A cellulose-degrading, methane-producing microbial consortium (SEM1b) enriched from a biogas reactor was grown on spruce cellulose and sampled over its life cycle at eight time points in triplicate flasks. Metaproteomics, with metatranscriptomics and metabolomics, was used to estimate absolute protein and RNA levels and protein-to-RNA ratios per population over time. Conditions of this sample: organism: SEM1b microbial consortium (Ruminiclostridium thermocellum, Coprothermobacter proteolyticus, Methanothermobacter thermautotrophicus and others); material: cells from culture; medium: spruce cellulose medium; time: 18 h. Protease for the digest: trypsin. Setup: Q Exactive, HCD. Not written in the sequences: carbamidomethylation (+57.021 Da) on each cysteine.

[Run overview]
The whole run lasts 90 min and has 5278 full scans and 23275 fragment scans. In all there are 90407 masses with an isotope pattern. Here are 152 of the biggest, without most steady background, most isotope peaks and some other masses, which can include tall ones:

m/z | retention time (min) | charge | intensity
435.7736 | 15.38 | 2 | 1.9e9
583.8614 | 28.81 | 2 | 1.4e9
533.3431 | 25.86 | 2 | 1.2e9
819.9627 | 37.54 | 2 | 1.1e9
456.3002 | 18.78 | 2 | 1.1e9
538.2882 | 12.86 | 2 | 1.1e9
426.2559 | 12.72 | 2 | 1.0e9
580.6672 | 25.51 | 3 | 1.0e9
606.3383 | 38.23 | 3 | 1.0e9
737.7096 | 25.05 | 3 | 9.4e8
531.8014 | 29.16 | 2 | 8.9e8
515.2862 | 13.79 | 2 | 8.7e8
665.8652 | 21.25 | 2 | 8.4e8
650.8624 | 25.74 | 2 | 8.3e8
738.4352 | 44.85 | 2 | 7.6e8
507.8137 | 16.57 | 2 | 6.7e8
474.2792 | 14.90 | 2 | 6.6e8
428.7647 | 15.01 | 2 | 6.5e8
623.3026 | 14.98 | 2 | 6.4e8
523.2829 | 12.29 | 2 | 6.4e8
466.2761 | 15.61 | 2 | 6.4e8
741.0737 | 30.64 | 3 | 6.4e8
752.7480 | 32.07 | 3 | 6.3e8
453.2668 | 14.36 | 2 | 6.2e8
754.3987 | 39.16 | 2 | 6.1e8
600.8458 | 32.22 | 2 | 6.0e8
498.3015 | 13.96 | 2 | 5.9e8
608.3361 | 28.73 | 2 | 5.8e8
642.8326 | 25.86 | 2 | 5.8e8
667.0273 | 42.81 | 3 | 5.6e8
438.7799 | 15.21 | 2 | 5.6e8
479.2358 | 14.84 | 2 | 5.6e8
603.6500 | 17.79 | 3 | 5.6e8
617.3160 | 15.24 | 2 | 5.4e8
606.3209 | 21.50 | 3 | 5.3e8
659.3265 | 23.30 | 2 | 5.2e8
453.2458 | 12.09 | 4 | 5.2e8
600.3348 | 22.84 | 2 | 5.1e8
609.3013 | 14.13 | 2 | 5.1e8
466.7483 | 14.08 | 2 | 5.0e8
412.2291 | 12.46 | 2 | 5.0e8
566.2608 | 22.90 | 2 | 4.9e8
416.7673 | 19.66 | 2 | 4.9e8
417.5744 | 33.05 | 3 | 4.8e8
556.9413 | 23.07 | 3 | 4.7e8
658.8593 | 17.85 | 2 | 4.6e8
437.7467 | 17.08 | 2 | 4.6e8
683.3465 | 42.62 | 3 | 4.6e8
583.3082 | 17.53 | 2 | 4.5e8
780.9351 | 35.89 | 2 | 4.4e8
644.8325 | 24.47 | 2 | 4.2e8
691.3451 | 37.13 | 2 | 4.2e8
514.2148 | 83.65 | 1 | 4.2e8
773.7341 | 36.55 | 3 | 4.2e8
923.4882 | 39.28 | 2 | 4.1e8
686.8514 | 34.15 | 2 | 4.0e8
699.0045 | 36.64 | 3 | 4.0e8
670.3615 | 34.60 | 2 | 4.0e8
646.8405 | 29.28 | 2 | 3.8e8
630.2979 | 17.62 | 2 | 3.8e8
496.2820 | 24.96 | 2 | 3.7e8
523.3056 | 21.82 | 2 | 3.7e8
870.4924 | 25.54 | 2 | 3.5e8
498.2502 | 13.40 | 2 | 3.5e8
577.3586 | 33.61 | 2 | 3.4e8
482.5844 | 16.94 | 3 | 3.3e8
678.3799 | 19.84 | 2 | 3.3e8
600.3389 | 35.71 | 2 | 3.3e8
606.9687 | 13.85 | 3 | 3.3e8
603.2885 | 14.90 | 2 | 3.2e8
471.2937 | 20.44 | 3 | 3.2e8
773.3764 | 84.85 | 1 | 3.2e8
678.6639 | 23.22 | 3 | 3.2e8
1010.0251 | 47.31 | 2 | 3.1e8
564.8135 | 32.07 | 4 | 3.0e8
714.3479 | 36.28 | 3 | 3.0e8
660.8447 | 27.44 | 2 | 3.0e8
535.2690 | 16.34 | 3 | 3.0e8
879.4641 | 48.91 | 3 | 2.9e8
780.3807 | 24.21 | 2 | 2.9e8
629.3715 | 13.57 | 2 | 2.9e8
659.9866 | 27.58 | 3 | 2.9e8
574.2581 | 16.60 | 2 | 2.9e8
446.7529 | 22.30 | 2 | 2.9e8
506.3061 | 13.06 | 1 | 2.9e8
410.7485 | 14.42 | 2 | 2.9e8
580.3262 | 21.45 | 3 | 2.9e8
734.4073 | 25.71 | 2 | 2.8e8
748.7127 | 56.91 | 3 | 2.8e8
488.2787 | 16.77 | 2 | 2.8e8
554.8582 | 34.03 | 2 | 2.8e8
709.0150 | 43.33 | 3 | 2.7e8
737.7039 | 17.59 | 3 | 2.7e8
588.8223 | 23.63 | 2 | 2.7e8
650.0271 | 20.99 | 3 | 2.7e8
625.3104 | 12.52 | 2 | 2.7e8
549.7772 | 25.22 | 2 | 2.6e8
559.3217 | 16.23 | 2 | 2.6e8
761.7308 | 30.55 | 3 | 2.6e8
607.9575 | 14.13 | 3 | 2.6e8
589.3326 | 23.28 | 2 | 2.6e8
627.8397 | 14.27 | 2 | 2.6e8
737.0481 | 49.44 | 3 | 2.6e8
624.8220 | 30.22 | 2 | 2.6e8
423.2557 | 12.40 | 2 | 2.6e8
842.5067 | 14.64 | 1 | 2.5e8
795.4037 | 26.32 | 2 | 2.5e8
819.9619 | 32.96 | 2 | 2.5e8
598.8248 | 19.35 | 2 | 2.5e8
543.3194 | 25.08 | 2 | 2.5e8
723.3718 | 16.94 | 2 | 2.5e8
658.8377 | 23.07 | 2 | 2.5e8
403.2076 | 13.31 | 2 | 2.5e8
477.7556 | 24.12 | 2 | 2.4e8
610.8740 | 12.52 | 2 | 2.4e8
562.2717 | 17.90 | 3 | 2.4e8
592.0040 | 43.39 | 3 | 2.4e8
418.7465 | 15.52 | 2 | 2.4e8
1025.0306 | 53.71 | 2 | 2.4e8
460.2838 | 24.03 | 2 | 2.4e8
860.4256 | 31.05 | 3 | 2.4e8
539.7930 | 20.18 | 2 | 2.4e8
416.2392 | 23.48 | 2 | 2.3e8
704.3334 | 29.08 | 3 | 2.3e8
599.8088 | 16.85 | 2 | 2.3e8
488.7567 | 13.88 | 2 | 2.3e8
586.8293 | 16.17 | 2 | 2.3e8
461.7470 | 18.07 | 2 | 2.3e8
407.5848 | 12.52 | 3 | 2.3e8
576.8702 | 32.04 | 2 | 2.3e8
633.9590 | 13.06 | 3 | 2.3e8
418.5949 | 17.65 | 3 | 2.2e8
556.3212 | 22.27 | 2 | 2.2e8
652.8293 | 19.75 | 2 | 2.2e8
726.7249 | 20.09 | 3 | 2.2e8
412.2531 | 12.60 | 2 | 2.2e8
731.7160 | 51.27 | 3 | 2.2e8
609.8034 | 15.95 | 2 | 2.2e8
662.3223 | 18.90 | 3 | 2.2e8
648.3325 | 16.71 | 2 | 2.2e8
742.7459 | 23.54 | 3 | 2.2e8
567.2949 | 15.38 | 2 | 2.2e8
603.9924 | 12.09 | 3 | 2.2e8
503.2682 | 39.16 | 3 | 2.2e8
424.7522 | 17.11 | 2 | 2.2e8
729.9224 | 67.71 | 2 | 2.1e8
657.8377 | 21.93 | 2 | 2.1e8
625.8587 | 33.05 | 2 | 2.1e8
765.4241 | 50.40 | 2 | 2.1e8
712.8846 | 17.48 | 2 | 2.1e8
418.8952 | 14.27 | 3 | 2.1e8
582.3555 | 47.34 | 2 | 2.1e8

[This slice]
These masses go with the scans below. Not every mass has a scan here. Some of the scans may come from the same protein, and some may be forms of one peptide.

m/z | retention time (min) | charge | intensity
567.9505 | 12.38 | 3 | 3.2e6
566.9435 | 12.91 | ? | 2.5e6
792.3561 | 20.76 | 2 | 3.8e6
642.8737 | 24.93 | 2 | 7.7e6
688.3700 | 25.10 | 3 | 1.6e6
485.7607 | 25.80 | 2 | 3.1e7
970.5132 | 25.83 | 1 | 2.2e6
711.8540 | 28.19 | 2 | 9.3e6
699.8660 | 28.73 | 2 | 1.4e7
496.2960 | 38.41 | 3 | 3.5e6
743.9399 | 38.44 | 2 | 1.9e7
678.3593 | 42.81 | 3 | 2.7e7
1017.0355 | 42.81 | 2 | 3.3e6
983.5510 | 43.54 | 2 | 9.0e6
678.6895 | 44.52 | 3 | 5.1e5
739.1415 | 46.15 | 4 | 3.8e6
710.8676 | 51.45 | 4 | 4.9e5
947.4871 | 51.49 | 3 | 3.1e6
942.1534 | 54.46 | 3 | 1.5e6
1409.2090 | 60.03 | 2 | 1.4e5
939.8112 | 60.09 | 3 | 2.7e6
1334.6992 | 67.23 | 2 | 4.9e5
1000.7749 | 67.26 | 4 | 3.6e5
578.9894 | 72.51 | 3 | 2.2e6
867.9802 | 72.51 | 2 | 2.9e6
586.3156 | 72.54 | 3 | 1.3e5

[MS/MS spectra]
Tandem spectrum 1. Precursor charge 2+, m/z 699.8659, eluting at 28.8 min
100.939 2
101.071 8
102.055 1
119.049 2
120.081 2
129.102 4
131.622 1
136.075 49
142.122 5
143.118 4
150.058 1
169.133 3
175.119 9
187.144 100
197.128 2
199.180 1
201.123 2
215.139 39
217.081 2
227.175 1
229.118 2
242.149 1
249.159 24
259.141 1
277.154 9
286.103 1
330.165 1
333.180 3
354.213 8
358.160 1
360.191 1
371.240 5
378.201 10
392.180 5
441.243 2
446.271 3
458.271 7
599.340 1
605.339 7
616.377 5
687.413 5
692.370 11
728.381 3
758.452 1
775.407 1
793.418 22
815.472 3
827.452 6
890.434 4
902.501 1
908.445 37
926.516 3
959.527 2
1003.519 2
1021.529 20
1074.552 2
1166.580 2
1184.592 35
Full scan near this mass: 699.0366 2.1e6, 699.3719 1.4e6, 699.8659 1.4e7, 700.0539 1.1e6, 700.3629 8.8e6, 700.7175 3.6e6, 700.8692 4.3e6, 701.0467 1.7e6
Peak identities:
187.14  a2
136.08  immonium Y
215.14  b2
908.45  y8
1184.59  y10
249.16  int(IY-CO)
793.42  y7
1021.53  y9
692.37  y6
378.20  b3
175.12  y1
277.15  int(IY)
354.21  y3-NH3
605.34  y5
458.27  y4
392.18  int(YLD)
371.24  y3
890.43  y8-H2O
120.08  immonium F
441.24  y4-NH3
197.13  b2-H2O
1166.58  y10-H2O
229.12  int(LD)
217.08  int(DT)
1003.52  y9-H2O
201.12  int(LD-CO)
360.19  b3-H2O
775.41  y7-H2O
330.17  int(LDT)
Assignment: TIYLDTSFSPVR
Est. probability: 99%

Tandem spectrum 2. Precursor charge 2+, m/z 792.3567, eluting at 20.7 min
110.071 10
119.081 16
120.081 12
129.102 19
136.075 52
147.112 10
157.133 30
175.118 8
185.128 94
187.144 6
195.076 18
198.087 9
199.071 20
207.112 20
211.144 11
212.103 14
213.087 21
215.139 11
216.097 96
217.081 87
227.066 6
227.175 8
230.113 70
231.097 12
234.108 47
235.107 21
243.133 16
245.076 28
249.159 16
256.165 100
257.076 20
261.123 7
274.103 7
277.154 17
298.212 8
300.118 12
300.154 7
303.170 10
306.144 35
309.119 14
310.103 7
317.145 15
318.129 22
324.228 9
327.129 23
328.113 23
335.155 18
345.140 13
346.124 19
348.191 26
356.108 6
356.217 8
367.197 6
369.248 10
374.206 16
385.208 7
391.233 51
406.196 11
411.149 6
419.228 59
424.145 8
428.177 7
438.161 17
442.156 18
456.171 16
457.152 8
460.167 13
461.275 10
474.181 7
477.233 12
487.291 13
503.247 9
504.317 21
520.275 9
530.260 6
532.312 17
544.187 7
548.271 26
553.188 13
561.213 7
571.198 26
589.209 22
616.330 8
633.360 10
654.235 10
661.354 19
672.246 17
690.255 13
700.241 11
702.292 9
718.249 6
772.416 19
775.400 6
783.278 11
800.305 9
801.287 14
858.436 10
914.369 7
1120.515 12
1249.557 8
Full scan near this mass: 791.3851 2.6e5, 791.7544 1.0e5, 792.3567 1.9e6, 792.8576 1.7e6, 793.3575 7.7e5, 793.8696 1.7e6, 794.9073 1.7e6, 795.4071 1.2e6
Peak identities:
256.17  b3
216.10  y2-H2O
185.13  b2
217.08  y2-NH3
419.23  b4
136.08  immonium Y
391.23  a4
234.11  y2
306.14  int(AAY)
157.13  a2
348.19  int(AYL)
328.11  int(TED-H2O)
318.13  y3-NH3
504.32  a5
346.12  int(TED)
661.35  b6
335.16  y3
532.31  b5
317.15  y3-H2O
690.26  y6-H2O
345.14  int(EGGT)
1120.52  b11
477.23  int(AYLE)
406.20  int(YLE)
633.36  a6
858.44  b9-H2O
1249.56  b12
561.21  y5-H2O
474.18  int(DETQ)
300.15  int(LEG)
775.40  b8
Assignment: LAAYLEGGTEDETQS
Est. probability: 99%

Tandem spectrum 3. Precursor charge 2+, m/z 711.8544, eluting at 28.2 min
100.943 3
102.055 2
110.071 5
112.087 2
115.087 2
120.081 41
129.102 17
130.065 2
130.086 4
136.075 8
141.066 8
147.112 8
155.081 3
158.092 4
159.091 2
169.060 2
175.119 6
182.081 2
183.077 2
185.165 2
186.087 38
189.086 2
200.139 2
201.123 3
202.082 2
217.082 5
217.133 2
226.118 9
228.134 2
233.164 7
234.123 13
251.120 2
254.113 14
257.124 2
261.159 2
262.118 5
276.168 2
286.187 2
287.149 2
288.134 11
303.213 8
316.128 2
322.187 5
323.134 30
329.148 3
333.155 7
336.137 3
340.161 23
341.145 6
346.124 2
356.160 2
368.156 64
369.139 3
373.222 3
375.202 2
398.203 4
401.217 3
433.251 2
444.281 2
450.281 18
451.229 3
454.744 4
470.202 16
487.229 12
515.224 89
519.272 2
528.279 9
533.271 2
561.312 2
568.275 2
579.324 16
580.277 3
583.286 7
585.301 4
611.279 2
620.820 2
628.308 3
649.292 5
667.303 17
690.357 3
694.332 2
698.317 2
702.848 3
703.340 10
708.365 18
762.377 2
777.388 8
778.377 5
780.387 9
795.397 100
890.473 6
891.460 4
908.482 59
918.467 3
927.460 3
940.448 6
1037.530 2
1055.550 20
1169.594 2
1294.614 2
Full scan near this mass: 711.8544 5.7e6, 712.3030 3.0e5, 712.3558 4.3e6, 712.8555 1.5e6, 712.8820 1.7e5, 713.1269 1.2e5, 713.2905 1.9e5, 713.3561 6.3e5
Peak identities:
795.40  y6
515.22  b5
368.16  b4
908.48  y7
120.08  immonium F
186.09  int(AN)
340.16  a4
1055.55  y8
708.37  y5
450.28  y3
129.10  y1-H2O
579.32  y4
254.11  b3
234.12  int(NF-CO)
487.23  a5
703.34  precursor-NH3^2+
226.12  a3
528.28  y8^2+
303.21  y2
777.39  y6-H2O
147.11  y1
333.16  int(ANF)
233.16  int(FL-CO)
890.47  y7-H2O
778.38  y6-NH3
262.12  int(NF)
217.08  int(SE)
585.30  y9^2+
130.09  y1-NH3
158.09  int(AN-CO)
891.46  y7-NH3
454.74  y7^2+
398.20  y6^2+
628.31  b6
155.08  a2
702.85  precursor-H2O^2+
201.12  int(LS)
690.36  y5-H2O
620.82  y10^2+
261.16  int(FL)
346.12  int(SEE)
183.08  b2
286.19  y2-NH3
1169.59  y9
375.20  int(NFL)
519.27  y8-H2O^2+
102.06  immonium E
257.12  int(AAN)
433.25  y3-NH3
611.28  b6-NH3
1037.53  y8-H2O
189.09  int(SE-CO)
561.31  y4-H2O
112.09  immonium R-NH3
698.32  b7-NH3
Assignment: (pyro)-QAANFLSEEFRK
Est. probability: 99%

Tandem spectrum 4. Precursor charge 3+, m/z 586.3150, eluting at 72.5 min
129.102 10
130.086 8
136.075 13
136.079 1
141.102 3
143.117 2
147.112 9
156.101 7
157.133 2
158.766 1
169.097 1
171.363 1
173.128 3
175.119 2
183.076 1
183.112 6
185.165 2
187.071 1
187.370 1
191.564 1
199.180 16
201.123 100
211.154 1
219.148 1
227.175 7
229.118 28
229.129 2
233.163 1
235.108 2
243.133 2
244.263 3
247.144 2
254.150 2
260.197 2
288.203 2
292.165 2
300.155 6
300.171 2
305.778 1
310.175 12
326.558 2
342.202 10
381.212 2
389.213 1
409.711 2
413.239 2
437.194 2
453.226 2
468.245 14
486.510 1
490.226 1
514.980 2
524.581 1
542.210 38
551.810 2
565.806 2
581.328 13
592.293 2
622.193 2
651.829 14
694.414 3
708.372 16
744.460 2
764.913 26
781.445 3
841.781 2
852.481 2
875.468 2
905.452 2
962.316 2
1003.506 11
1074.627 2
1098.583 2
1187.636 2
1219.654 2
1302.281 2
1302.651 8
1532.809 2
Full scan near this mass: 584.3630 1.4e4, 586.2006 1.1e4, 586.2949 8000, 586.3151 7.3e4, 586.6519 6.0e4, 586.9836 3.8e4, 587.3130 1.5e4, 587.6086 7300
Peak identities:
201.12  a2
229.12  b2
764.91  y14^2+
199.18  int(IL-CO)
708.37  y13^2+
651.83  y12^2+
468.25  y4
136.08  immonium Y
581.33  y5
310.18  y2
1003.51  y9
342.20  b3
129.10  y1-H2O
147.11  y1
1302.65  y12
130.09  y1-NH3
227.18  int(IL)
300.16  int(LDA)
781.45  y7
694.41  y6
1187.64  y11
852.48  y8
1098.58  y10-H2O
292.17  y2-H2O
235.11  int(AY)
905.45  b8
413.24  int(LLDA)
381.21  y3
187.07  int(DA)
Assignment: DILLDALEASLISAYK, carrying a sodium ion in place of a proton (+21.982 Da) at an undetermined site
Est. probability: 90%

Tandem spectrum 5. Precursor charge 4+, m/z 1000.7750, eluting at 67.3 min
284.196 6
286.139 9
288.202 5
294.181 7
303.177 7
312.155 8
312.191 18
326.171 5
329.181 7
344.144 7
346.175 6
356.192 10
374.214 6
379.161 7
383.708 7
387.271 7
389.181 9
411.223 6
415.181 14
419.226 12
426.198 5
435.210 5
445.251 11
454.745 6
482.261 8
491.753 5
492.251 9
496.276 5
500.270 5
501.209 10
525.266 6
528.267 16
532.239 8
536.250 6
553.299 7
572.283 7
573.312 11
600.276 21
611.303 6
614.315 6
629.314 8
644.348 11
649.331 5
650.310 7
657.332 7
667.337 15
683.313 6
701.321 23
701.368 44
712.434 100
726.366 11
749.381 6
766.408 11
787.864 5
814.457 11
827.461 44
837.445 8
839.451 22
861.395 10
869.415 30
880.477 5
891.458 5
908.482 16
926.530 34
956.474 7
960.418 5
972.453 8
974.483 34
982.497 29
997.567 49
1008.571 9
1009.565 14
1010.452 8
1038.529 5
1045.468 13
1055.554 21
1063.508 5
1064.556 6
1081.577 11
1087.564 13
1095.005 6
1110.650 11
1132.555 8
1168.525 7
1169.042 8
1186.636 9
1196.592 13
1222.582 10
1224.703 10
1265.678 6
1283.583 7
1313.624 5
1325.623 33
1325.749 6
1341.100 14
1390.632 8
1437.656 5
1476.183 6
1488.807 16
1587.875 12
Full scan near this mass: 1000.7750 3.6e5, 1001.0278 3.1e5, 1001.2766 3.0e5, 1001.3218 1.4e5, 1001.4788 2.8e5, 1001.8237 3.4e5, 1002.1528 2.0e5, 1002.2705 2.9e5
Peak identities:
712.43  y6
997.57  y9
827.46  y7
926.53  y8
869.42  b8
982.50  b9
701.32  b6
600.28  b5
1488.81  y13
1196.59  b11
1587.88  y14
1110.65  y10
501.21  b4
1224.70  y11
492.25  b9^2+ isotope
286.14  int(AVD)
972.45  b18^2+
312.16  int(VDP)
532.24  int(PGTFE)
329.18  int(TNL)
387.27  y3
344.14  int(VDE)
379.16  int(YTN)
572.28  a5
284.20  int(AIV)
411.22  int(VDPV)
683.31  b6-H2O
1325.75  y12
326.17  int(PVE)
496.28  int(PAIVD)
435.21  b8^2+
491.75  b9^2+
288.20  y2
Assignment: AEYHVTPAIVDEPGTFESLELIVYTNLAVDPVEVIR via the M+1 peak
Est. probability: 99%

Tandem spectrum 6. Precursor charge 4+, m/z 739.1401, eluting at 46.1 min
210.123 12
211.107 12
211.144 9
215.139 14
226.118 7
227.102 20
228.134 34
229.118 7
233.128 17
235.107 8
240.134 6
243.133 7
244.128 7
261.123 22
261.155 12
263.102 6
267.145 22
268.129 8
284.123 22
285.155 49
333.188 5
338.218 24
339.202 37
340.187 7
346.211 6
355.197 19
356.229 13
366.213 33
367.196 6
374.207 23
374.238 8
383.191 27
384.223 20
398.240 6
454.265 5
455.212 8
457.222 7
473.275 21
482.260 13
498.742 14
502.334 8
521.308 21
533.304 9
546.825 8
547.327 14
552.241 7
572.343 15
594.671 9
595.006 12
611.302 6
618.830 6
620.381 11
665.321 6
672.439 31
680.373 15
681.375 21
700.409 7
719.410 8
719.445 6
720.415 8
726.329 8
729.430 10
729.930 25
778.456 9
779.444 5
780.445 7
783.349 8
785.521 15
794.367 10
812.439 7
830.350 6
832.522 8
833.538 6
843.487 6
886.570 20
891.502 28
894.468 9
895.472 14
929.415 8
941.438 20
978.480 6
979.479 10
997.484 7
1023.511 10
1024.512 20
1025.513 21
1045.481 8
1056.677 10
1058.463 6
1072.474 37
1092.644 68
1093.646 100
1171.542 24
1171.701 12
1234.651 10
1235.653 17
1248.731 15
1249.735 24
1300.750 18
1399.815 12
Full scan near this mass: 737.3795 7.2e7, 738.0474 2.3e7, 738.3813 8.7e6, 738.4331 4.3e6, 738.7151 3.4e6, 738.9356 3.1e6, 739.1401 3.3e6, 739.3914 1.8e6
Peak identities:
1072.47  b9
672.44  y6
891.50  y17^2+
1171.54  b10
941.44  b8
886.57  y8
1300.75  y12
785.52  y7
215.14  a2
1171.70  y11
595.01  y17^3+ isotope
1399.82  y13
1056.68  y10
794.37  b7
778.46  y15^2+
594.67  y17^3+
502.33  y4
243.13  b2
700.41  y13^2+
665.32  b6
Assignment: LEGLDHEFMVPEGVVEDGLTIGLNLKK via the M+1 peak
Est. probability: 99%

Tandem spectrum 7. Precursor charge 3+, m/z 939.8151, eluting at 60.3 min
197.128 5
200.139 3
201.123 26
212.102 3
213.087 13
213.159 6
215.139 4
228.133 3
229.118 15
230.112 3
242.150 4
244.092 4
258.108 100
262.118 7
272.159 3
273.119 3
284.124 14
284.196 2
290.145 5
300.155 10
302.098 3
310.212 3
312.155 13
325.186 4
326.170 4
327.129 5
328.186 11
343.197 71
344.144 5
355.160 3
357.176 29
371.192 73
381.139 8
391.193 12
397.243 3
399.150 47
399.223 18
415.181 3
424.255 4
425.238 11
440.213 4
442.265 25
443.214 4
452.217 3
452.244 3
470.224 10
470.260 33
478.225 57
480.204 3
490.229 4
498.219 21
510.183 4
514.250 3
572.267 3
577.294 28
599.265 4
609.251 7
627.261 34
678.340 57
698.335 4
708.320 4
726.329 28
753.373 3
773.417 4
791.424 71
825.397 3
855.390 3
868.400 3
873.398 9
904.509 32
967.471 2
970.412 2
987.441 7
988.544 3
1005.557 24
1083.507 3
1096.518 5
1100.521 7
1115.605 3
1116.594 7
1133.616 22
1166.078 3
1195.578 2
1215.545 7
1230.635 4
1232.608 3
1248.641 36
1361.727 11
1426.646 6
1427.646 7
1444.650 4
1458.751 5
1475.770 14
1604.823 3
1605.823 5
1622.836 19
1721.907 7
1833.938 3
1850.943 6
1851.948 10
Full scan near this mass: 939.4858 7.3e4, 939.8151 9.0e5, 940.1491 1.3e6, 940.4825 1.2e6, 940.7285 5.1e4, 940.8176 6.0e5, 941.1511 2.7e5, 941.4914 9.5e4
Peak identities:
258.11  b3
371.19  b4
791.42  y7
343.20  a4
478.23  y4
678.34  y6
399.15  int(PDAD)
1248.64  y11
627.26  int(PDADVE)
470.26  b5
904.51  y8
357.18  int(LDQ)
577.29  y5
201.12  int(TV)
442.27  a5
1005.56  y9
1133.62  y10
498.22  int(PDADV)
1622.84  y14
399.22  int(ADIV)
229.12  int(DI)
1475.77  y13
284.12  int(PDA)
312.16  int(VPD)
213.09  int(PD)
391.19  y3
328.19  int(DIV)
1361.73  y12
425.24  int(DIVP)
300.16  int(ADI)
1851.95  y16 isotope
262.12  int(FN)
1721.91  y15
1116.59  y10-NH3
213.16  int(IV)
1850.94  y16
290.15  y2
344.14  int(DVE)
1605.82  y14-NH3
1096.52  b11
1458.75  y13-NH3
197.13  int(VP)
244.09  int(DQ)
443.21  int(DVEV)
1230.64  y11-H2O
490.23  int(EVFN)
215.14  int(TI)
773.42  y7-H2O
228.13  int(NL)
273.12  y2-NH3
200.14  int(NL-CO)
1115.61  y10-H2O
310.21  int(IVP)
230.11  a3
415.18  int(ADVE)
1604.82  y14-H2O
868.40  b9
1166.08  y21-NH3^2+
753.37  b8
302.10  int(DAD)
1195.58  b12
967.47  b10
Assignment: AADIVPDADVEVFNLDQTILTVSTDR
Est. probability: 90%

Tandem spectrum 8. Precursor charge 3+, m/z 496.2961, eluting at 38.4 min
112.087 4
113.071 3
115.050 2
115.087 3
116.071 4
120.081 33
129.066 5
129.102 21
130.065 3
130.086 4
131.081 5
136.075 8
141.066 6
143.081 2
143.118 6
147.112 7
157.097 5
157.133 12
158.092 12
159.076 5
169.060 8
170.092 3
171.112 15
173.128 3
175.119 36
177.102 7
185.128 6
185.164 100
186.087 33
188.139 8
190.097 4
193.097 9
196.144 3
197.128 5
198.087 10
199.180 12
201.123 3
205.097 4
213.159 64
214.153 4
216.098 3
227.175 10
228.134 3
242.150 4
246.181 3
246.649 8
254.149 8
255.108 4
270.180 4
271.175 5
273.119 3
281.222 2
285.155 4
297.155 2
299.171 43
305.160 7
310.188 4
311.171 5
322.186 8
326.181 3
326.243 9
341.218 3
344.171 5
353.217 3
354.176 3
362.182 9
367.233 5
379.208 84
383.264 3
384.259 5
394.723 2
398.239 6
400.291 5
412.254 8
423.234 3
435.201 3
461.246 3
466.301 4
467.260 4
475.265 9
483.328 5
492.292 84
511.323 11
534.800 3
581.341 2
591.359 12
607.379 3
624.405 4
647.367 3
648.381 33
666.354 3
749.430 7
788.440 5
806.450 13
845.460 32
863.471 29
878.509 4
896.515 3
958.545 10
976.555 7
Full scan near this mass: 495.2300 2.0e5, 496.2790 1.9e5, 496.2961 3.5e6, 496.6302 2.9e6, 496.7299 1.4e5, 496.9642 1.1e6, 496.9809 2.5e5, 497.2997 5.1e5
Peak identities:
185.16  a2
379.21  y3
492.29  y4
213.16  b2
299.17  int(LGQ)
175.12  y1
120.08  immonium F
186.09  int(GQ)
648.38  y6
845.46  y9-H2O
863.47  y9
129.10  int(GV-CO)
171.11  int(LG)
806.45  y8
591.36  y5
199.18  int(LL-CO)
158.09  y1-NH3
511.32  b5
958.55  y10-H2O
198.09  int(GGT-H2O)
227.18  int(LL)
362.18  y3-NH3
326.24  b3
475.27  y4-NH3
412.25  int(LLGQ)
246.65  y4^2+
322.19  y2
177.10  int(GF-CO)
749.43  y7
976.56  y10
305.16  y2-NH3
143.12  int(LG-CO)
141.07  int(GT-H2O)
157.10  int(GV)
483.33  a5
131.08  int(GT-CO)
788.44  y8-H2O
159.08  int(GT)
624.41  b6
214.15  int(QI-CO)
205.10  int(GF)
112.09  immonium R-NH3
270.18  int(GVL)
242.15  int(QI)
878.51  b10-H2O
896.52  b10
383.26  b4
423.23  y9-H2O^2+
607.38  b6-NH3
228.13  int(IGG)
273.12  int(GGTG)
216.10  int(GGT)
115.05  int(GG)
394.72  y8-H2O^2+
Assignment: VLLGQIGGTGVLGFR
Est. probability: 99%

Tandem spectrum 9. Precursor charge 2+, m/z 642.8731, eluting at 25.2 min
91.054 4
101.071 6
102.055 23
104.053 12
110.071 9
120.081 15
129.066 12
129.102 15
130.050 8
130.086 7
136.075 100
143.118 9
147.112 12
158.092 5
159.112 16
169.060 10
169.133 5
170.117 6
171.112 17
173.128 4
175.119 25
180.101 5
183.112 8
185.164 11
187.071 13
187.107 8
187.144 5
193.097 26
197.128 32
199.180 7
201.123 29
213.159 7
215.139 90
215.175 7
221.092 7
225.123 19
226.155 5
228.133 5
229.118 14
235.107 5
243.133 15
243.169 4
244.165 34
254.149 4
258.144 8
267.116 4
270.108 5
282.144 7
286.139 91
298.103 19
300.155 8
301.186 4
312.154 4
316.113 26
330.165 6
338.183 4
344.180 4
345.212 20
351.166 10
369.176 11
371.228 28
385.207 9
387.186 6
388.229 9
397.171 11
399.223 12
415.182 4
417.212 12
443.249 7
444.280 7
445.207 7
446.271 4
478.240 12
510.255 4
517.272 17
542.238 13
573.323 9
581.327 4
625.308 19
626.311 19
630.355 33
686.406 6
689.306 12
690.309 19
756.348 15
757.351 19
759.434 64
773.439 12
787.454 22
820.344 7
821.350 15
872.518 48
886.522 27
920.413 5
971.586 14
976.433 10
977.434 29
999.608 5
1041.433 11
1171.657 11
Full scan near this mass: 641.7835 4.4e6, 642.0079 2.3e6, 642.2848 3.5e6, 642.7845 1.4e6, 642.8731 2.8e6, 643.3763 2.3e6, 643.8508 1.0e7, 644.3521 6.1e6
Peak identities: nothing assigned
Assignment: unassigned

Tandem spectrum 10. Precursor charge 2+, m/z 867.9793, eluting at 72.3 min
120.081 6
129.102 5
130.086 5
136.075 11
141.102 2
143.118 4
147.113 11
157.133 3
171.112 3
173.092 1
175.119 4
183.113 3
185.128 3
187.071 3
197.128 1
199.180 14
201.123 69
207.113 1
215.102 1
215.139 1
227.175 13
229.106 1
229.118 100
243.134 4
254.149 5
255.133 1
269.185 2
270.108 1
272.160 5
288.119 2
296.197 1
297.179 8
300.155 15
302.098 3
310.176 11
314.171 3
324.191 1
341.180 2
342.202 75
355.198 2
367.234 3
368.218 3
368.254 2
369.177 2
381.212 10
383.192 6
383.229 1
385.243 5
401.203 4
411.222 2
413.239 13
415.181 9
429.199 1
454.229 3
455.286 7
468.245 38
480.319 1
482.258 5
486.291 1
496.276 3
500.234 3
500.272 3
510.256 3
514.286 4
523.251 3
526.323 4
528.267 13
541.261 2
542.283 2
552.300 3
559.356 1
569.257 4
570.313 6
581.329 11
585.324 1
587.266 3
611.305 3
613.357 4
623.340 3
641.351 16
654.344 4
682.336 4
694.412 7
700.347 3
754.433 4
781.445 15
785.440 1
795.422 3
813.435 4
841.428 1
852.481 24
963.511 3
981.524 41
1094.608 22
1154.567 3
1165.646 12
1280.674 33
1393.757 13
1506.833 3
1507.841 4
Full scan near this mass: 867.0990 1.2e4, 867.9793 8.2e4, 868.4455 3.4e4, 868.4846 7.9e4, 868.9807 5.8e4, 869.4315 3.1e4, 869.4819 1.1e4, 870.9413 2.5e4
Relative to scan 4, the neutral mass is about 21.98 Da lighter. The peaks in common include that scan's y1, y2, y3, y4, y5, y6, y7 and y8. Shifted by that mass: scan 4's y9 to 981.52, y11 to 1165.65, y12 to 1280.67.
Peak identities:
229.12  b2
342.20  b3
201.12  a2
981.52  y9
468.25  y4
1280.67  y12
852.48  y8
1094.61  y10
641.35  b6
300.16  int(LDA)
781.45  y7
199.18  int(IL-CO)
1393.76  y13
413.24  int(LLDA)
227.18  int(IL)
1165.65  y11
581.33  y5
136.08  immonium Y
310.18  y2
147.11  y1
381.21  y3
694.41  y6
455.29  b4
570.31  b5
272.16  int(ASL)
129.10  y1-H2O
385.24  int(ASLI)
254.15  int(ASL-H2O)
130.09  y1-NH3
482.26  y9-H2O^2+
401.20  int(LEAS)
243.13  int(LE)
1507.84  y14 isotope
613.36  a6
754.43  b7
1506.83  y14
314.17  int(ALE)
187.07  int(DA)
157.13  int(AL-CO)
552.30  b5-H2O
623.34  b6-H2O
963.51  y9-H2O
185.13  int(AL)
288.12  int(EAS)
270.11  int(EAS-H2O)
215.14  int(LE-CO)
429.20  int(DALE)
324.19  b3-H2O
Assignment: DILLDALEASLISAYK
Est. probability: 99%

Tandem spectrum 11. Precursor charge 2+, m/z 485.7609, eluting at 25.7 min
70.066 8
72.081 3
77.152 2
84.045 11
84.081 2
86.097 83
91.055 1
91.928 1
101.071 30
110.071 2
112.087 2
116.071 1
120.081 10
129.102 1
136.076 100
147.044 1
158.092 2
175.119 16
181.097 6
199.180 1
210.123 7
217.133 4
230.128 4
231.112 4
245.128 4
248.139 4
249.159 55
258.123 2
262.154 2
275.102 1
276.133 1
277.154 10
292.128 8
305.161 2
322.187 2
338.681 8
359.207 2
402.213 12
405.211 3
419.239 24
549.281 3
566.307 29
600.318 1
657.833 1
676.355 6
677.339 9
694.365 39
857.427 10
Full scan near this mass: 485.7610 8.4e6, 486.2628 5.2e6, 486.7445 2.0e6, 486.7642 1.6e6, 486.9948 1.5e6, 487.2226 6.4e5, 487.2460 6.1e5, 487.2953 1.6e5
Peak identities:
136.08  immonium Y
86.10  immonium L/I
249.16  a2
694.37  y5
101.07  immonium Q
566.31  y4
419.24  y3
175.12  y1
402.21  y3-NH3
84.05  immonium Q-NH3
120.08  immonium F
277.15  b2
857.43  y6
677.34  y5-NH3
70.07  immonium P
292.13  int(YQ)
245.13  int(FP)
248.14  int(QF-CO)
217.13  int(FP-CO)
405.21  b3
549.28  y4-NH3
322.19  y2
305.16  y2-NH3
158.09  y1-NH3
112.09  immonium R-NH3
276.13  int(QF)
Assignment: LYQFPFR
Est. probability: 99%

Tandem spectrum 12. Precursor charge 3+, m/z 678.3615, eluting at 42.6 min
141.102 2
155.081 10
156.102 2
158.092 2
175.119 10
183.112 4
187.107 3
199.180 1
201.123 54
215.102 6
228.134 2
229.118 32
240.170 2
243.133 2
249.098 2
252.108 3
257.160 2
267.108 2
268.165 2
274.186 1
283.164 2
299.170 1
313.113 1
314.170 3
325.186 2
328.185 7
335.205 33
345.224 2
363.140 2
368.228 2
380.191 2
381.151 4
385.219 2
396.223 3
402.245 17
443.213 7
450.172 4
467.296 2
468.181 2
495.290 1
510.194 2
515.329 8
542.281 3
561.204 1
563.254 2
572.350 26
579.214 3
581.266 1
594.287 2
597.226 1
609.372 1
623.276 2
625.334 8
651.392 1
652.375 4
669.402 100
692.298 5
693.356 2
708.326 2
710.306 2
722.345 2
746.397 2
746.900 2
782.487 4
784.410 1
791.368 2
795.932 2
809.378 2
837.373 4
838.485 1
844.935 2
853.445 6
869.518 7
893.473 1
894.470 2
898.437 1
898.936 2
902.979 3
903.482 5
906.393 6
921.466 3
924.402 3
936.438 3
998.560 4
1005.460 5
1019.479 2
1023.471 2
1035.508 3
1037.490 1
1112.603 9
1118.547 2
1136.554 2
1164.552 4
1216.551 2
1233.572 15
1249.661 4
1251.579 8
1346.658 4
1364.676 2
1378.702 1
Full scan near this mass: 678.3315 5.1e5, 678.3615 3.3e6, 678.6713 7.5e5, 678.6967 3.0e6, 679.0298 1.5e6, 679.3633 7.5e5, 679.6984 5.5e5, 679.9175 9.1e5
Peak identities:
669.40  y7
201.12  a2
335.21  y7^2+
229.12  b2
572.35  y6
402.25  y4
1233.57  b11-H2O
155.08  int(PG)
175.12  y1
1112.60  y11
1251.58  b11
625.33  y12^2+
515.33  y5
328.19  b3
443.21  b4
869.52  y9
215.10  int(VD)
853.45  y16^2+
903.48  y17^2+ isotope
1164.55  b10
998.56  y10
381.15  int(EHN)
1346.66  b12-H2O
1249.66  y12
652.38  y7-NH3
782.49  y8
921.47  b8
902.98  y17^2+
252.11  int(HN)
542.28  b5
187.11  int(VD-CO)
396.22  int(PGIGA)
1035.51  b9
314.17  int(VDV)
268.17  int(IPG)
267.11  int(EH)
795.93  y15^2+
228.13  int(GIG)
468.18  int(HNES)
345.22  y3
380.19  int(LEH)
363.14  int(EHN-H2O)
746.90  y14^2+ isotope
746.40  y14^2+
510.19  int(EHNE)
325.19  int(PGIG)
1136.55  a10
1364.68  b12
158.09  y1-NH3
257.16  y2-NH3
243.13  int(LE)
385.22  y4-NH3
894.47  y17-NH3^2+
249.10  int(EH-H2O)
274.19  y2
495.29  int(PGIGAV)
784.41  b7
893.47  a8
1378.70  y13
299.17  int(GIGA)
Assignment: DLVDVLEHNESIPGIGAVR
Est. probability: 99%

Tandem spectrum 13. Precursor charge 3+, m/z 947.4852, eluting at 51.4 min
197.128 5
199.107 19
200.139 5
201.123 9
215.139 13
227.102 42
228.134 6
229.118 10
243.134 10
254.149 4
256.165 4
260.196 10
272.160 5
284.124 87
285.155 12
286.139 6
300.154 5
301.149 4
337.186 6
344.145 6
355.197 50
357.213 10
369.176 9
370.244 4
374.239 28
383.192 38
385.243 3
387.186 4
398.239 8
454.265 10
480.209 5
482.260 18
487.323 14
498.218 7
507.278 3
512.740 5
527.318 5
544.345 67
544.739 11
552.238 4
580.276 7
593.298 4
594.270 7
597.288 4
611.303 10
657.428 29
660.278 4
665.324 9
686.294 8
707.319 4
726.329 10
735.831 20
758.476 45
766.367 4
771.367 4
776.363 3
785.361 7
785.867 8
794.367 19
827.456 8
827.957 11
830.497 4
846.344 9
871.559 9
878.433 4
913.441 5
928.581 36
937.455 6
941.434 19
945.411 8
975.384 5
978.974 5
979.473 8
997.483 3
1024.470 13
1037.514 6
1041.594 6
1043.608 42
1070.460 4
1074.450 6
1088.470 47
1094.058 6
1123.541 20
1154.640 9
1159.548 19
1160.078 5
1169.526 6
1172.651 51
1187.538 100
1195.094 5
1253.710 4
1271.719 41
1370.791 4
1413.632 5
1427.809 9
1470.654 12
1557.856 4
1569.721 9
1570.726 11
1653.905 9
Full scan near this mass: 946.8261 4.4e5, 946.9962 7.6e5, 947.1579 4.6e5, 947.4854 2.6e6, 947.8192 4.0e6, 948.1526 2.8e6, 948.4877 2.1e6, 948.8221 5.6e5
Peak identities:
1187.54  b10
284.12  int(PEG)
544.35  y5
1172.65  y11
1088.47  b9
758.48  y7
1043.61  y10
227.10  int(PE)
1271.72  y12
383.19  int(VPEG)
928.58  y9
657.43  y6
374.24  y3
1123.54  b10-CH4SO
735.83  b13^2+
941.43  b8
1159.55  a10
199.11  int(PE-CO)
794.37  b7
482.26  int(PEGVV)
487.32  y4
215.14  a2
1024.47  b9-CH4SO
285.16  int(GLN)
1470.65  b13
827.96  y16^2+ isotope
1570.73  b14 isotope
544.74  b9^2+
243.13  b2
260.20  y2
229.12  int(LD)
611.30  int(PEGVVE)
357.21  y3-NH3
1569.72  b14
1653.91  y16
1154.64  y11-H2O
1427.81  y14
201.12  int(LD-CO)
665.32  b6
871.56  y8
827.46  y16^2+
398.24  int(IGLN)
785.87  b14^2+ isotope
594.27  b10^2+
785.36  b14^2+
228.13  int(LN)
286.14  int(GLD)
1169.53  b10-H2O
344.15  int(VED)
272.16  a3
1413.63  b12
197.13  int(VP)
300.15  b3
200.14  int(LN-CO)
527.32  y5-NH3
913.44  a8
766.37  a7
1070.46  b9-H2O
387.19  int(DGLT)
1253.71  y12-H2O
1370.79  y13
256.17  int(GVV)
707.32  b12^2+
385.24  int(GLTI)
776.36  b7-H2O
Assignment: LEGLDHEFM(ox)VPEGVVEDGLTIGLNLK
Est. probability: 99%

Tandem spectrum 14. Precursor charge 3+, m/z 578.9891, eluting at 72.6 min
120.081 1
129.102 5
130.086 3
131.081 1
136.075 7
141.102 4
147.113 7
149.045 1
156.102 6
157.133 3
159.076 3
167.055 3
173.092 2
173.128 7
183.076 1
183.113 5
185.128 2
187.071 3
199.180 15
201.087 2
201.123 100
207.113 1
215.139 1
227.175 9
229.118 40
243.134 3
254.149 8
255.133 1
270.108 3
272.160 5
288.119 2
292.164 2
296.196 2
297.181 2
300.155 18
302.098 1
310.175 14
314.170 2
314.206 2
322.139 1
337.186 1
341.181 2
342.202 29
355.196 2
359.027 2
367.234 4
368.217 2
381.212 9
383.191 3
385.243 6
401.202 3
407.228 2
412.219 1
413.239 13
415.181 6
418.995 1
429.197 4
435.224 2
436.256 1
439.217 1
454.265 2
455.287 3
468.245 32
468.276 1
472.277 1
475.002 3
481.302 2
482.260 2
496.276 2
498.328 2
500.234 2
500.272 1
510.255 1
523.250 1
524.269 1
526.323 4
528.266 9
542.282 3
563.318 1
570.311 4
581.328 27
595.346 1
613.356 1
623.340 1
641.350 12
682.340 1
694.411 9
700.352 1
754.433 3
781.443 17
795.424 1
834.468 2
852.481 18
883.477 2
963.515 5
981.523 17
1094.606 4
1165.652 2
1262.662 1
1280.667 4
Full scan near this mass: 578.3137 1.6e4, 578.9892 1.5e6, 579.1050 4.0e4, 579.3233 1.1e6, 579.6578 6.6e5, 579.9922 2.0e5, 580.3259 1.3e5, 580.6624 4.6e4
The same neutral mass as scan 10, in a different charge state and at about the same time. Recurring here: scan 10's y5, y6, y7, y8, y9, y10, y11 and y12.
Peak identities:
201.12  a2
229.12  b2
468.25  y4
342.20  b3
581.33  y5
852.48  y8
300.16  int(LDA)
981.52  y9
781.44  y7
199.18  int(IL-CO)
310.18  y2
413.24  int(LLDA)
641.35  b6
694.41  y6
227.18  int(IL)
381.21  y3
254.15  int(ASL-H2O)
147.11  y1
136.08  immonium Y
385.24  int(ASLI)
963.52  y9-H2O
272.16  int(ASL)
129.10  y1-H2O
1280.67  y12
570.31  b5
429.20  int(DALE)
1094.61  y10
243.13  int(LE)
754.43  b7
130.09  y1-NH3
157.13  int(AL-CO)
187.07  int(DA)
455.29  b4
159.08  int(AS)
270.11  int(EAS-H2O)
401.20  int(LEAS)
314.17  int(ALE)
1165.65  y11
185.13  int(AL)
314.21  a3
292.16  y2-H2O
482.26  y9-H2O^2+
288.12  int(EAS)
883.48  b8
201.09  int(EA)
435.22  int(ISAY)
834.47  y8-H2O
173.09  int(EA-CO)
563.32  y5-H2O
183.08  int(EA-H2O)
623.34  b6-H2O
215.14  int(LE-CO)
322.14  int(SAY)
131.08  int(AS-CO)
613.36  a6
1262.66  y12-H2O
Assignment: DILLDALEASLISAYK
Est. probability: 99%

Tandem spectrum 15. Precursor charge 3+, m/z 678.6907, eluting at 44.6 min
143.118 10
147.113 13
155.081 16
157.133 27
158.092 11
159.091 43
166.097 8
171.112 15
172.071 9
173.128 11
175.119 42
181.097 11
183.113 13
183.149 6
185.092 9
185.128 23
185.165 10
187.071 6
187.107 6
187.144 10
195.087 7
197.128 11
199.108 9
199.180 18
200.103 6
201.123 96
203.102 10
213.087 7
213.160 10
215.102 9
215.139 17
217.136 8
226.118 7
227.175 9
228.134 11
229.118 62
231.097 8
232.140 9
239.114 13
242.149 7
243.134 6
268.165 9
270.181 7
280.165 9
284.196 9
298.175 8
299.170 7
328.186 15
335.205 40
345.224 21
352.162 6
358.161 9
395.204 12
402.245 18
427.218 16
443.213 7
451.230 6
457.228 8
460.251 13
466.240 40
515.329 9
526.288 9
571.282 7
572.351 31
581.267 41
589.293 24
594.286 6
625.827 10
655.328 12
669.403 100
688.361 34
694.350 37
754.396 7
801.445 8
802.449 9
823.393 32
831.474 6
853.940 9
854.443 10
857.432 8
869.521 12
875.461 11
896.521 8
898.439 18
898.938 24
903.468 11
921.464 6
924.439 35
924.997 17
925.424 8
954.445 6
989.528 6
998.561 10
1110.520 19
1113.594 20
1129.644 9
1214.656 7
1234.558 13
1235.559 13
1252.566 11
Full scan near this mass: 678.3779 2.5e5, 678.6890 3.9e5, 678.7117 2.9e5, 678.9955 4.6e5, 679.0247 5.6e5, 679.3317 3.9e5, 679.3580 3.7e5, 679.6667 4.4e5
Relative to scan 12, the neutral mass is about 0.99 Da heavier. Recurring here: that scan's y3, y4, y5, y6, y7, y7^2+, y9 and y10. Moved by the same mass, divided by the ion's charge: scan 12's b11 to 1252.57, y11 to 1113.59, y12^2+ to 625.83, y16^2+ to 853.94, y17^2+ to 903.47.
Peak identities:
669.40  y7
201.12  a2
229.12  b2
175.12  y1
335.21  y7^2+
572.35  y6
345.22  y3
1113.59  y11
402.25  y4
427.22  int(ESIP)
328.19  b3
1235.56  b11-H2O isotope
1234.56  b11-H2O
869.52  y9
228.13  int(GIG)
903.47  y17^2+
1252.57  b11
158.09  y1-NH3
854.44  y16^2+ isotope
998.56  y10
625.83  y12^2+
280.17  int(SIP-H2O)
268.17  int(IPG)
515.33  y5
853.94  y16^2+
298.18  int(SIP)
457.23  int(DVLE)
242.15  int(IGA)
443.21  b4
299.17  int(GIGA)
921.46  b8
Assignment: DLVDVLEHN(deam)ESIPGIGAVR
Est. probability: 99%

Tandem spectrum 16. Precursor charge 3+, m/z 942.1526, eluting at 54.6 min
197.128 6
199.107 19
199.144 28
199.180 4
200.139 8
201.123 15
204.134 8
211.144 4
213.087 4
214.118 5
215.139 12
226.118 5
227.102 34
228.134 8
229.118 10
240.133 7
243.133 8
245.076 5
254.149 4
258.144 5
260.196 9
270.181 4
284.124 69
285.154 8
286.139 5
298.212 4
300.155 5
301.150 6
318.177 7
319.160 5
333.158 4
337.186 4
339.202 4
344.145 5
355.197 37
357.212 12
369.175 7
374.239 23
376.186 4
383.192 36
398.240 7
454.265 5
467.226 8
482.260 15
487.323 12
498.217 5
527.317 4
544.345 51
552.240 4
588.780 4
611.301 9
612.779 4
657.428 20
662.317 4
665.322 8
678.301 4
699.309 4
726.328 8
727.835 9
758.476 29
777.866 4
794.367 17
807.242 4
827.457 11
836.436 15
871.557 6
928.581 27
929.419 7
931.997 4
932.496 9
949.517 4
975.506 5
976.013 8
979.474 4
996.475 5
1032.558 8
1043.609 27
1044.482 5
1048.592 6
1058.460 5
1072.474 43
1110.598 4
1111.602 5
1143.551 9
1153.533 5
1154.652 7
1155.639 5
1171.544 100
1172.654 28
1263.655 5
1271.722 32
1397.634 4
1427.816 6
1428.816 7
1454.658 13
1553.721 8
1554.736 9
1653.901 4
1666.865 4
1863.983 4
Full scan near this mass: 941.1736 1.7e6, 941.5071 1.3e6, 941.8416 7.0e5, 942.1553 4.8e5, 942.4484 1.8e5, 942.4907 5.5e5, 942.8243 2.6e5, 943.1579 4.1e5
Against scan 13, this peptide measures about 16.00 Da lighter. The peaks in common include that scan's y8, y9, y10, y11, y12, y14, y16 and y16^2+. Shifted by that mass, divided by the ion's charge: scan 13's b9 to 1072.47, b10 to 1171.54, b12 to 1397.63, b13 to 1454.66, b13^2+ to 727.84.
Peak identities:
1171.54  b10
284.12  int(PEG)
544.35  y5
1072.47  b9
383.19  int(VPEG)
227.10  int(PE)
1271.72  y12
758.48  y7
1172.65  y11
199.14  int(VV)
1043.61  y10
928.58  y9
374.24  y3
657.43  y6
199.11  int(PE-CO)
794.37  b7
482.26  int(PEGVV)
201.12  int(LD-CO)
1454.66  b13
487.32  y4
215.14  a2
357.21  y3-NH3
827.46  y16^2+
229.12  int(LD)
727.84  b13^2+
1143.55  a10
260.20  y2
1554.74  b14 isotope
611.30  int(PEGVVE)
1553.72  b14
228.13  int(LN)
285.15  int(GLN)
665.32  b6
200.14  int(LN-CO)
243.13  b2
1428.82  y14 isotope
398.24  int(IGLN)
871.56  y8
1427.82  y14
197.13  int(VP)
286.14  int(GLD)
344.15  int(VED)
1153.53  b10-H2O
1044.48  a9
300.16  b3
245.08  int(ED)
1653.90  y16
527.32  y5-NH3
1397.63  b12
Assignment: LEGLDHEFMVPEGVVEDGLTIGLNLK
Est. probability: 99%

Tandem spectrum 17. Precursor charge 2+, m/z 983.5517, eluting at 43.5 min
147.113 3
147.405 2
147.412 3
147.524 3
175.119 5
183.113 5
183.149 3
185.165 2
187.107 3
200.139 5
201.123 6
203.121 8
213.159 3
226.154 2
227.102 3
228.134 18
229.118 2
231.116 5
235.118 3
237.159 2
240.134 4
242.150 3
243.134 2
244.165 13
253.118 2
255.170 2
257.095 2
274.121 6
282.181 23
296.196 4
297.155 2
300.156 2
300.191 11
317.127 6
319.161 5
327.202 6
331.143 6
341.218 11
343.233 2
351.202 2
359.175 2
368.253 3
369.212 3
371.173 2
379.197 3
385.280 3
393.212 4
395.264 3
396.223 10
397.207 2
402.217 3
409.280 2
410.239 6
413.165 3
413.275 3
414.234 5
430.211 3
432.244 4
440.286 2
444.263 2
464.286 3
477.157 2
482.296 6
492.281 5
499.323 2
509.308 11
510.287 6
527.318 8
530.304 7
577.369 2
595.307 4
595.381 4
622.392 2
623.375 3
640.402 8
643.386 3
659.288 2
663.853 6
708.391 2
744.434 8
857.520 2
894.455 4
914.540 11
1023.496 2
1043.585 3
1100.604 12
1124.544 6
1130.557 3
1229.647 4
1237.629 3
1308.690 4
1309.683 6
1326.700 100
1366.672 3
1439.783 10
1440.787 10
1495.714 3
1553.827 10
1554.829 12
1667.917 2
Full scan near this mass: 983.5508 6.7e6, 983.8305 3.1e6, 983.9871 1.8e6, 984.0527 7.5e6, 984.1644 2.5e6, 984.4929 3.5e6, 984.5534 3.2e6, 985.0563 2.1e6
Peak identities:
1326.70  y13
282.18  b3-H2O
228.13  int(LN)
1554.83  y15 isotope
1100.60  y11
914.54  y9
341.22  int(LNL)
509.31  b5-H2O
300.19  b3
1553.83  y15
1440.79  y14 isotope
1439.78  y14
744.43  y7
527.32  b5
640.40  b6
530.30  y5
201.12  b2
327.20  int(VLN)
663.85  y13^2+
510.29  b5-NH3
1309.68  y13-NH3
183.11  b2-H2O
175.12  y1
414.23  int(SVLN)
200.14  int(LN-CO)
1229.65  y12
1308.69  y13-H2O
623.38  b6-NH3
413.17  int(PEGE)
395.26  b4-H2O
643.39  y6
227.10  int(PE)
213.16  int(VL)
187.11  int(SV)
413.28  b4
385.28  a4
1043.59  y10
185.17  int(VL-CO)
397.21  int(LPEG)
499.32  a5
440.29  int(VLNL)
300.16  int(EGI)
857.52  y8
622.39  b6-H2O
Assignment: LSVLNLPEGEGITLGNALR
Est. probability: 99%
Another precursor seems to contribute: ICGVCPIPHTLASVEAIDDSLDIEVPK (3+), giving y1 147.11, y2 244.17, b2 274.12, b3 331.14, y3 343.23, b4 430.21, y10 1130.56

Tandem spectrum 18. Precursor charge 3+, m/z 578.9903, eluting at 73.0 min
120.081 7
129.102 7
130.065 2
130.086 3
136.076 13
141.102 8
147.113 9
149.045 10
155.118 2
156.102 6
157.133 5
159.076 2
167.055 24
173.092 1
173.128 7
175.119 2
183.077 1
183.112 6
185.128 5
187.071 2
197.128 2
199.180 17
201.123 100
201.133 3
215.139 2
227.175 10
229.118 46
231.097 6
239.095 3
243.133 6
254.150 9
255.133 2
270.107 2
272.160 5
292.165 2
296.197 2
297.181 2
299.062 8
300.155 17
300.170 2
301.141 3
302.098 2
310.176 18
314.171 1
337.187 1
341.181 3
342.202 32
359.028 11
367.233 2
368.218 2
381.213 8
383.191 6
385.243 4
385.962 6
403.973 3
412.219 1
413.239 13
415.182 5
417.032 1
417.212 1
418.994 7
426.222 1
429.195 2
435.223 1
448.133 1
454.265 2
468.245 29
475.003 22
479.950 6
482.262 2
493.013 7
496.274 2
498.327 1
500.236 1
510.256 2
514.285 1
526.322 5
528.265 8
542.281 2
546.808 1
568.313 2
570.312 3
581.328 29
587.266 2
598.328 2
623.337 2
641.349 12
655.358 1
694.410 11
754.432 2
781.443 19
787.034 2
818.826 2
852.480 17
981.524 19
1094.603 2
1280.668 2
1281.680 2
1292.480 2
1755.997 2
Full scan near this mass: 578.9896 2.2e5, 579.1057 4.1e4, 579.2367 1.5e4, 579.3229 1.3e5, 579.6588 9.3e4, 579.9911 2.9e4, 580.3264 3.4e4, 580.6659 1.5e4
The same precursor as scan 14 and at about the same time. Recurring here: scan 14's y4, y5, y6, y7, y8, y9, y10 and y12.
Peak identities:
201.12  a2
229.12  b2
342.20  b3
468.25  y4
581.33  y5
981.52  y9
781.44  y7
310.18  y2
852.48  y8
199.18  int(IL-CO)
300.16  int(LDA)
136.08  immonium Y
413.24  int(LLDA)
641.35  b6
694.41  y6
227.18  int(IL)
254.15  int(ASL-H2O)
147.11  y1
381.21  y3
129.10  y1-H2O
243.13  int(LE)
185.13  int(AL)
272.16  int(ASL)
157.13  int(AL-CO)
385.24  int(ASLI)
130.09  y1-NH3
570.31  b5
1281.68  y12 isotope
292.17  y2-H2O
1094.60  y10
1280.67  y12
187.07  int(DA)
623.34  b6-H2O
159.08  int(AS)
482.26  y9-H2O^2+
754.43  b7
215.14  int(LE-CO)
429.20  int(DALE)
435.22  int(ISAY)
314.17  int(ALE)
Assignment: DILLDALEASLISAYK
Est. probability: 99%

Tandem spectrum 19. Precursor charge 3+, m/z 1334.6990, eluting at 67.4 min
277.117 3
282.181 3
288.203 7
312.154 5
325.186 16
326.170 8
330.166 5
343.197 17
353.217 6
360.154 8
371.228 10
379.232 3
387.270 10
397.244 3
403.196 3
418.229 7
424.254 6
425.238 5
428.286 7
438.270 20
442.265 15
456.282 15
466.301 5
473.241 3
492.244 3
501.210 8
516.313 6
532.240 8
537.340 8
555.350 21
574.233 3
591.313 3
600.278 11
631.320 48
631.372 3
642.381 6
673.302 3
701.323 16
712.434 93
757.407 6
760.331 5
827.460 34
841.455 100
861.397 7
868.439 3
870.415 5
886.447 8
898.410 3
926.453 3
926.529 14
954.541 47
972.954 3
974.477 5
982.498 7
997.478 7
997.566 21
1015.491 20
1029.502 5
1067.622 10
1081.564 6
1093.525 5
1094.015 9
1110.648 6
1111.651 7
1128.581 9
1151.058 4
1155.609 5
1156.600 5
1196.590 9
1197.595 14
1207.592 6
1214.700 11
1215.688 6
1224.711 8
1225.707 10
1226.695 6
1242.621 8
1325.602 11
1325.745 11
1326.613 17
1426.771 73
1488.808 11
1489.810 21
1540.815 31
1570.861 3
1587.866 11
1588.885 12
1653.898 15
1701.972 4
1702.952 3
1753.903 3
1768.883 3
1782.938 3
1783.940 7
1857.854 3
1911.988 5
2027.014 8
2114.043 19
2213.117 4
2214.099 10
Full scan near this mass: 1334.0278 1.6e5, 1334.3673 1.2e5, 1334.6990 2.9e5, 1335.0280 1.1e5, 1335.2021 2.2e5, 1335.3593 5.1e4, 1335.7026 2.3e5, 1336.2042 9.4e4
Peak identities:
712.43  y6
827.46  y7
1489.81  y13 isotope
997.57  y9
701.32  b6
926.53  y8
1197.60  b22-H2O^2+
1325.75  y12
600.28  b5
1587.87  y14
1488.81  y13
387.27  y3
1196.59  b11
501.21  b4
326.17  int(PVE)
532.24  int(PGTFE)
982.50  b9
1111.65  y10 isotope
288.20  y2
1110.65  y10
1081.56  b10
516.31  y4
312.15  int(VDP)
425.24  int(PVEV)
330.17  int(ESL)
1093.53  b20^2+
282.18  int(PAI)
1570.86  y14-NH3
403.20  int(PGTF)
492.24  int(YTNL)
Assignment: AEYHVTPAIVDEPGTFESLELIVYTNLAVDPVEVIR via the M+3 peak
Est. probability: 99%

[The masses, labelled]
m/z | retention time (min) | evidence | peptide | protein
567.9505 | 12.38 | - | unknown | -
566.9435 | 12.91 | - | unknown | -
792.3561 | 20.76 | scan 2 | LAAYLEGGTEDETQS | DNA-directed RNA polymerase subunit alpha (B5Y960)
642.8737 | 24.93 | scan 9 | unknown | -
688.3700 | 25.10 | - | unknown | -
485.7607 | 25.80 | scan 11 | LYQFPFR | DNA-directed RNA polymerase subunit alpha (B5Y960)
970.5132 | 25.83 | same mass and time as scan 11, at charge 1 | LYQFPFR | DNA-directed RNA polymerase subunit alpha (B5Y960)
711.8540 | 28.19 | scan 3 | (pyro)-QAANFLSEEFRK | DNA-directed RNA polymerase subunit alpha (B5Y960)
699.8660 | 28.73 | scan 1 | TIYLDTSFSPVR | DNA-directed RNA polymerase subunit alpha (B5Y960)
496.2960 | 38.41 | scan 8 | VLLGQIGGTGVLGFR | DNA-directed RNA polymerase subunit alpha (B5Y960)
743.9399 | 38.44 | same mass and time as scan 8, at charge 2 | VLLGQIGGTGVLGFR | DNA-directed RNA polymerase subunit alpha (B5Y960)
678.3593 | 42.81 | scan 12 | DLVDVLEHNESIPGIGAVR | DNA-directed RNA polymerase subunit alpha (B5Y960)
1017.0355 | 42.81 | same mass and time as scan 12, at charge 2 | DLVDVLEHNESIPGIGAVR | DNA-directed RNA polymerase subunit alpha (B5Y960)
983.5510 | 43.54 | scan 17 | LSVLNLPEGEGITLGNALR | DNA-directed RNA polymerase subunit alpha (B5Y960)
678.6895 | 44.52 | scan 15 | DLVDVLEHN(deam)ESIPGIGAVR | DNA-directed RNA polymerase subunit alpha (B5Y960)
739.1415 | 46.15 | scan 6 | LEGLDHEFMVPEGVVEDGLTIGLNLKK via the M+1 peak | DNA-directed RNA polymerase subunit alpha (B5Y960)
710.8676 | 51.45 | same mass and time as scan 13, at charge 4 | LEGLDHEFM(ox)VPEGVVEDGLTIGLNLK | DNA-directed RNA polymerase subunit alpha (B5Y960)
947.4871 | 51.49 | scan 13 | LEGLDHEFM(ox)VPEGVVEDGLTIGLNLK | DNA-directed RNA polymerase subunit alpha (B5Y960)
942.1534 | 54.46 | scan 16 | LEGLDHEFMVPEGVVEDGLTIGLNLK | DNA-directed RNA polymerase subunit alpha (B5Y960)
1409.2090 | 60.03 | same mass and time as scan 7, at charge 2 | AADIVPDADVEVFNLDQTILTVSTDR | DNA-directed RNA polymerase subunit alpha (B5Y960)
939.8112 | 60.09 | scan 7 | AADIVPDADVEVFNLDQTILTVSTDR | DNA-directed RNA polymerase subunit alpha (B5Y960)
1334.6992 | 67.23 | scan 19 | AEYHVTPAIVDEPGTFESLELIVYTNLAVDPVEVIR via the M+3 peak | DNA-directed RNA polymerase subunit alpha (B5Y960)
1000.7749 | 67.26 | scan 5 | AEYHVTPAIVDEPGTFESLELIVYTNLAVDPVEVIR via the M+1 peak | DNA-directed RNA polymerase subunit alpha (B5Y960)
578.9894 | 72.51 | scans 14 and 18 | DILLDALEASLISAYK | nusA
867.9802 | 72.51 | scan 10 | DILLDALEASLISAYK | nusA
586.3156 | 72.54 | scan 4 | DILLDALEASLISAYK with a sodium ion in place of a proton (+21.982 Da); the site is not settled | nusA

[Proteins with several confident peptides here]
- Scans 1, 2, 3, 5, 6, 7, 8, 11, 12, 13, 15, 16, 17 and 19: 11 peptides of DNA-directed RNA polymerase subunit alpha (COPRO5265_0985, B5Y960, Coprothermobacter proteolyticus). These scans cover residues 27-45, 47-88, 113-138, 161-179, 181-228, 279-297 and 305-319 of its 319 residues.